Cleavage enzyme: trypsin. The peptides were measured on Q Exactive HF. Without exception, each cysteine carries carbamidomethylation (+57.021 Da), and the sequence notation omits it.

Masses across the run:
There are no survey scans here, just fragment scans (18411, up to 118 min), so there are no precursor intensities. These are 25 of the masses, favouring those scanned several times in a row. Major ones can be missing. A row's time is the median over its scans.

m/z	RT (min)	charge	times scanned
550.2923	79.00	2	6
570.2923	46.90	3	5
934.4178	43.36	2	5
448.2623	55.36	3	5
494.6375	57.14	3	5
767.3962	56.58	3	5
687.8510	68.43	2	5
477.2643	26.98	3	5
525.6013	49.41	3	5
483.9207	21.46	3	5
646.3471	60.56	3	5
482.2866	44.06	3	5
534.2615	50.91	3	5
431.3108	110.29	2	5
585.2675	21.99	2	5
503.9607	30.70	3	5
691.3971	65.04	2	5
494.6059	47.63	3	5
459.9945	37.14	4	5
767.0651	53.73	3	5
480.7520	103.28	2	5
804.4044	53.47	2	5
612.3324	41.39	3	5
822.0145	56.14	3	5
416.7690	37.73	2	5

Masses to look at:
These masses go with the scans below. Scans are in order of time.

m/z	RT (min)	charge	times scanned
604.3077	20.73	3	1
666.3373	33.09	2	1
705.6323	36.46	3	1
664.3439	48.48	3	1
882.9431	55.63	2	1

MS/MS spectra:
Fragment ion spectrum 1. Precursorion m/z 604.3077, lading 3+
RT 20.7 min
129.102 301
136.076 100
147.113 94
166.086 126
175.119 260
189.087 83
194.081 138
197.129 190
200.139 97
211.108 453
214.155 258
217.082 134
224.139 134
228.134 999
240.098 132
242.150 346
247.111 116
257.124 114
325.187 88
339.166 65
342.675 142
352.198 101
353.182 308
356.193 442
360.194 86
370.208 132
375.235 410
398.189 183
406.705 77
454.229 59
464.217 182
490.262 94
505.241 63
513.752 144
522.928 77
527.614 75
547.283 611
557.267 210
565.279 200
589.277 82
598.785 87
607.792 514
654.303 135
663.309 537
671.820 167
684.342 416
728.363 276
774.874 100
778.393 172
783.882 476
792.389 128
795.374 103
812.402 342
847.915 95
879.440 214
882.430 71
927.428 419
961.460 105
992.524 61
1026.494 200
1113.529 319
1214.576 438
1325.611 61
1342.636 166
Fragment annotation: {"175.12": "y1", "375.24": "y3", "490.26": "y4", "547.28": "y5", "684.34": "y6", "342.68": "y6++", "812.40": "y7", "406.71": "y7++", "927.43": "y8", "464.22": "y8++", "1026.49": "y9", "513.75": "y9++", "1113.53": "y10", "557.27": "y10++", "1214.58": "y11", "607.79": "y11++", "1342.64": "y12", "671.82": "y12++", "728.36": "y13++", "792.39": "y14++", "228.13": "b2", "356.19": "b3", "795.37": "y7-NH3", "398.19": "y7-NH3++", "505.24": "y9-NH3++", "598.79": "y11-H2O++", "1325.61": "y12-NH3", "663.31": "y12-NH3++", "783.88": "y14-NH3++", "847.92": "y15-NH3++", "211.11": "b2-NH3", "339.17": "b3-NH3", "200.14": "a2", "189.09": "int TS", "214.16": "int QL-CO", "242.15": "int QL", "257.12": "int QQ", "370.21": "int QQL"}
Peptide matches:
  VQQLQTSVDQHGDSLR (0.99)

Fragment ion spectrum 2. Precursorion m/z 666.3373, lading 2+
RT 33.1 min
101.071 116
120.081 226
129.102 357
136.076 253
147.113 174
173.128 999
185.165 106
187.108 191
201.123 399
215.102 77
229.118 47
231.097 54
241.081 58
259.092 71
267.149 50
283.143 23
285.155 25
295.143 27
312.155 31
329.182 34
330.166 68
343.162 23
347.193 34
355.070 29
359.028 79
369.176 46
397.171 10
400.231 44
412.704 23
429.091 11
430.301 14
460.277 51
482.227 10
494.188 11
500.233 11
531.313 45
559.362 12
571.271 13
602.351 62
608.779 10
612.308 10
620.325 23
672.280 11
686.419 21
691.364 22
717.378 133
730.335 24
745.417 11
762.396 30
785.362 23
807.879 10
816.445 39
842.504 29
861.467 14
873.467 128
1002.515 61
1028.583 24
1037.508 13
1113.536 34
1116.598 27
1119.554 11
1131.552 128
Fragment annotation: {"147.11": "y1", "347.19": "y3", "460.28": "y4", "531.31": "y5", "602.35": "y6", "717.38": "y7", "816.45": "y8", "873.47": "y9", "1002.52": "y10", "1131.55": "y11", "201.12": "b2", "330.17": "b3", "129.10": "y1-H2O", "329.18": "y3-H2O", "1113.54": "y11-H2O", "312.16": "b3-H2O", "173.13": "a2", "187.11": "int VD-CO", "215.10": "int VD", "229.12": "int VE", "231.10": "int EE-CO", "241.08": "int EE-H2O", "259.09": "int EE", "343.16": "int GVDA"}
Peptide matches:
  TVEEGVDAALEAK (0.99)

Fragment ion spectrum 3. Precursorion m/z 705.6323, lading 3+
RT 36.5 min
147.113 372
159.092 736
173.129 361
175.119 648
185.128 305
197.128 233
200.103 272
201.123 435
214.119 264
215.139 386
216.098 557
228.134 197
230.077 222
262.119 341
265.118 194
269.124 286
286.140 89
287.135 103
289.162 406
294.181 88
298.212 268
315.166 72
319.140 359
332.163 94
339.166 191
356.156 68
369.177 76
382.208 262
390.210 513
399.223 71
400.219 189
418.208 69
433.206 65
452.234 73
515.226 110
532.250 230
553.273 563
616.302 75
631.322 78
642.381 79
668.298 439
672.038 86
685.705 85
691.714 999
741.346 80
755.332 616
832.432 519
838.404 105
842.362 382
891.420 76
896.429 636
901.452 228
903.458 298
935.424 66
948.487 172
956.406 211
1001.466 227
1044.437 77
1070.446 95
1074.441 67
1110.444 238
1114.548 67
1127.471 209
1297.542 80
Fragment annotation: {"175.12": "y1", "289.16": "y3", "390.21": "y4", "553.27": "y5", "668.30": "y6", "755.33": "y7", "842.36": "y8", "956.41": "y9", "1070.45": "y10", "1127.47": "y11", "216.10": "b2", "1044.44": "b9", "1110.44": "y11-NH3", "356.16": "b4-H2O", "269.12": "int QGT-H2O", "287.14": "int QGT", "159.09": "imm W"}
Peptide matches:
  SQGTYTYWGNNSSDYTGGR isolated at M+1 (0.99)

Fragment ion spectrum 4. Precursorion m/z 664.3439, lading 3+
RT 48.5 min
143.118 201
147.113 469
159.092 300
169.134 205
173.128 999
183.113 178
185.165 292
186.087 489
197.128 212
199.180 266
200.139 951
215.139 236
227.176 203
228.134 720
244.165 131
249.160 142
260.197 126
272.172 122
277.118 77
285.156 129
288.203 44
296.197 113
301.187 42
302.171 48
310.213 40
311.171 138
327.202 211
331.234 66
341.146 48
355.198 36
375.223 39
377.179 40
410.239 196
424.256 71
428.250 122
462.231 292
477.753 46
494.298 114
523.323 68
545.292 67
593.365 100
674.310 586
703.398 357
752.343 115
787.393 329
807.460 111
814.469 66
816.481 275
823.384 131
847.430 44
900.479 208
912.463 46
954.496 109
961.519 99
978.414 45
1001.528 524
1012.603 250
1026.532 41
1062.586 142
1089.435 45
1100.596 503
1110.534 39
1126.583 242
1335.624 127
Fragment annotation: {"147.11": "y1", "375.22": "y3", "703.40": "y7", "816.48": "y8", "1012.60": "y10", "186.09": "b2", "285.16": "b3", "978.41": "b9"}
Peptide matches:
  GQVFDSTNEPVIGATVVEK isolated at M+1 (0.90)

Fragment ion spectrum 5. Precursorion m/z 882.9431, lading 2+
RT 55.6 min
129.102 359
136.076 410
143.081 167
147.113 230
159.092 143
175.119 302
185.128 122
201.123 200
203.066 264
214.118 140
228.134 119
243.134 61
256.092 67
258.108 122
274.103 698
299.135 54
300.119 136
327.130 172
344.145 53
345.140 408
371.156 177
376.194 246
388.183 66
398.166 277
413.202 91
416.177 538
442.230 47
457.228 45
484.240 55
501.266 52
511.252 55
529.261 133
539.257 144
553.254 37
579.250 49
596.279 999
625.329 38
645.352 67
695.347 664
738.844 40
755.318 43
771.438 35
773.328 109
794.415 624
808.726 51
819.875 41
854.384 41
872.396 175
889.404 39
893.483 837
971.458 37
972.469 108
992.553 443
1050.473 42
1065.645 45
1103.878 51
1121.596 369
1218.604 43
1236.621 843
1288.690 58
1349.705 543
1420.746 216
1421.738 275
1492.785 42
Fragment annotation: {"175.12": "y1", "376.19": "y4", "539.26": "y5", "596.28": "y6", "695.35": "y7", "794.42": "y8", "893.48": "y9", "992.55": "y10", "1121.60": "y11", "1236.62": "y12", "1349.71": "y13", "1420.75": "y14", "203.07": "b2", "274.10": "b3", "345.14": "b4", "416.18": "b5", "529.26": "b6", "773.33": "b8", "872.40": "b9", "971.46": "b10", "579.25": "y6-NH3", "1218.60": "y12-H2O", "256.09": "b3-H2O", "327.13": "b4-H2O", "398.17": "b5-H2O", "511.25": "b6-H2O", "755.32": "b8-H2O", "854.38": "b9-H2O", "388.18": "a5", "501.27": "a6", "143.08": "int AA", "185.13": "int AL", "214.12": "int AAA", "258.11": "int DAA", "344.15": "int DEV", "457.23": "int LDEV", "136.08": "imm Y", "1421.74": "y14 iso1"}
Peptide matches:
  SDAAALDEVVVVGYGSGR (0.99)

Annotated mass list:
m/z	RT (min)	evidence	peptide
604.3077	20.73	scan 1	VQQLQTSVDQHGDSLR
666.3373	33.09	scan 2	TVEEGVDAALEAK
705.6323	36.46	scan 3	SQGTYTYWGNNSSDYTGGR isolated at M+1
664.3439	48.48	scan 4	GQVFDSTNEPVIGATVVEK isolated at M+1
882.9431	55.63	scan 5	SDAAALDEVVVVGYGSGR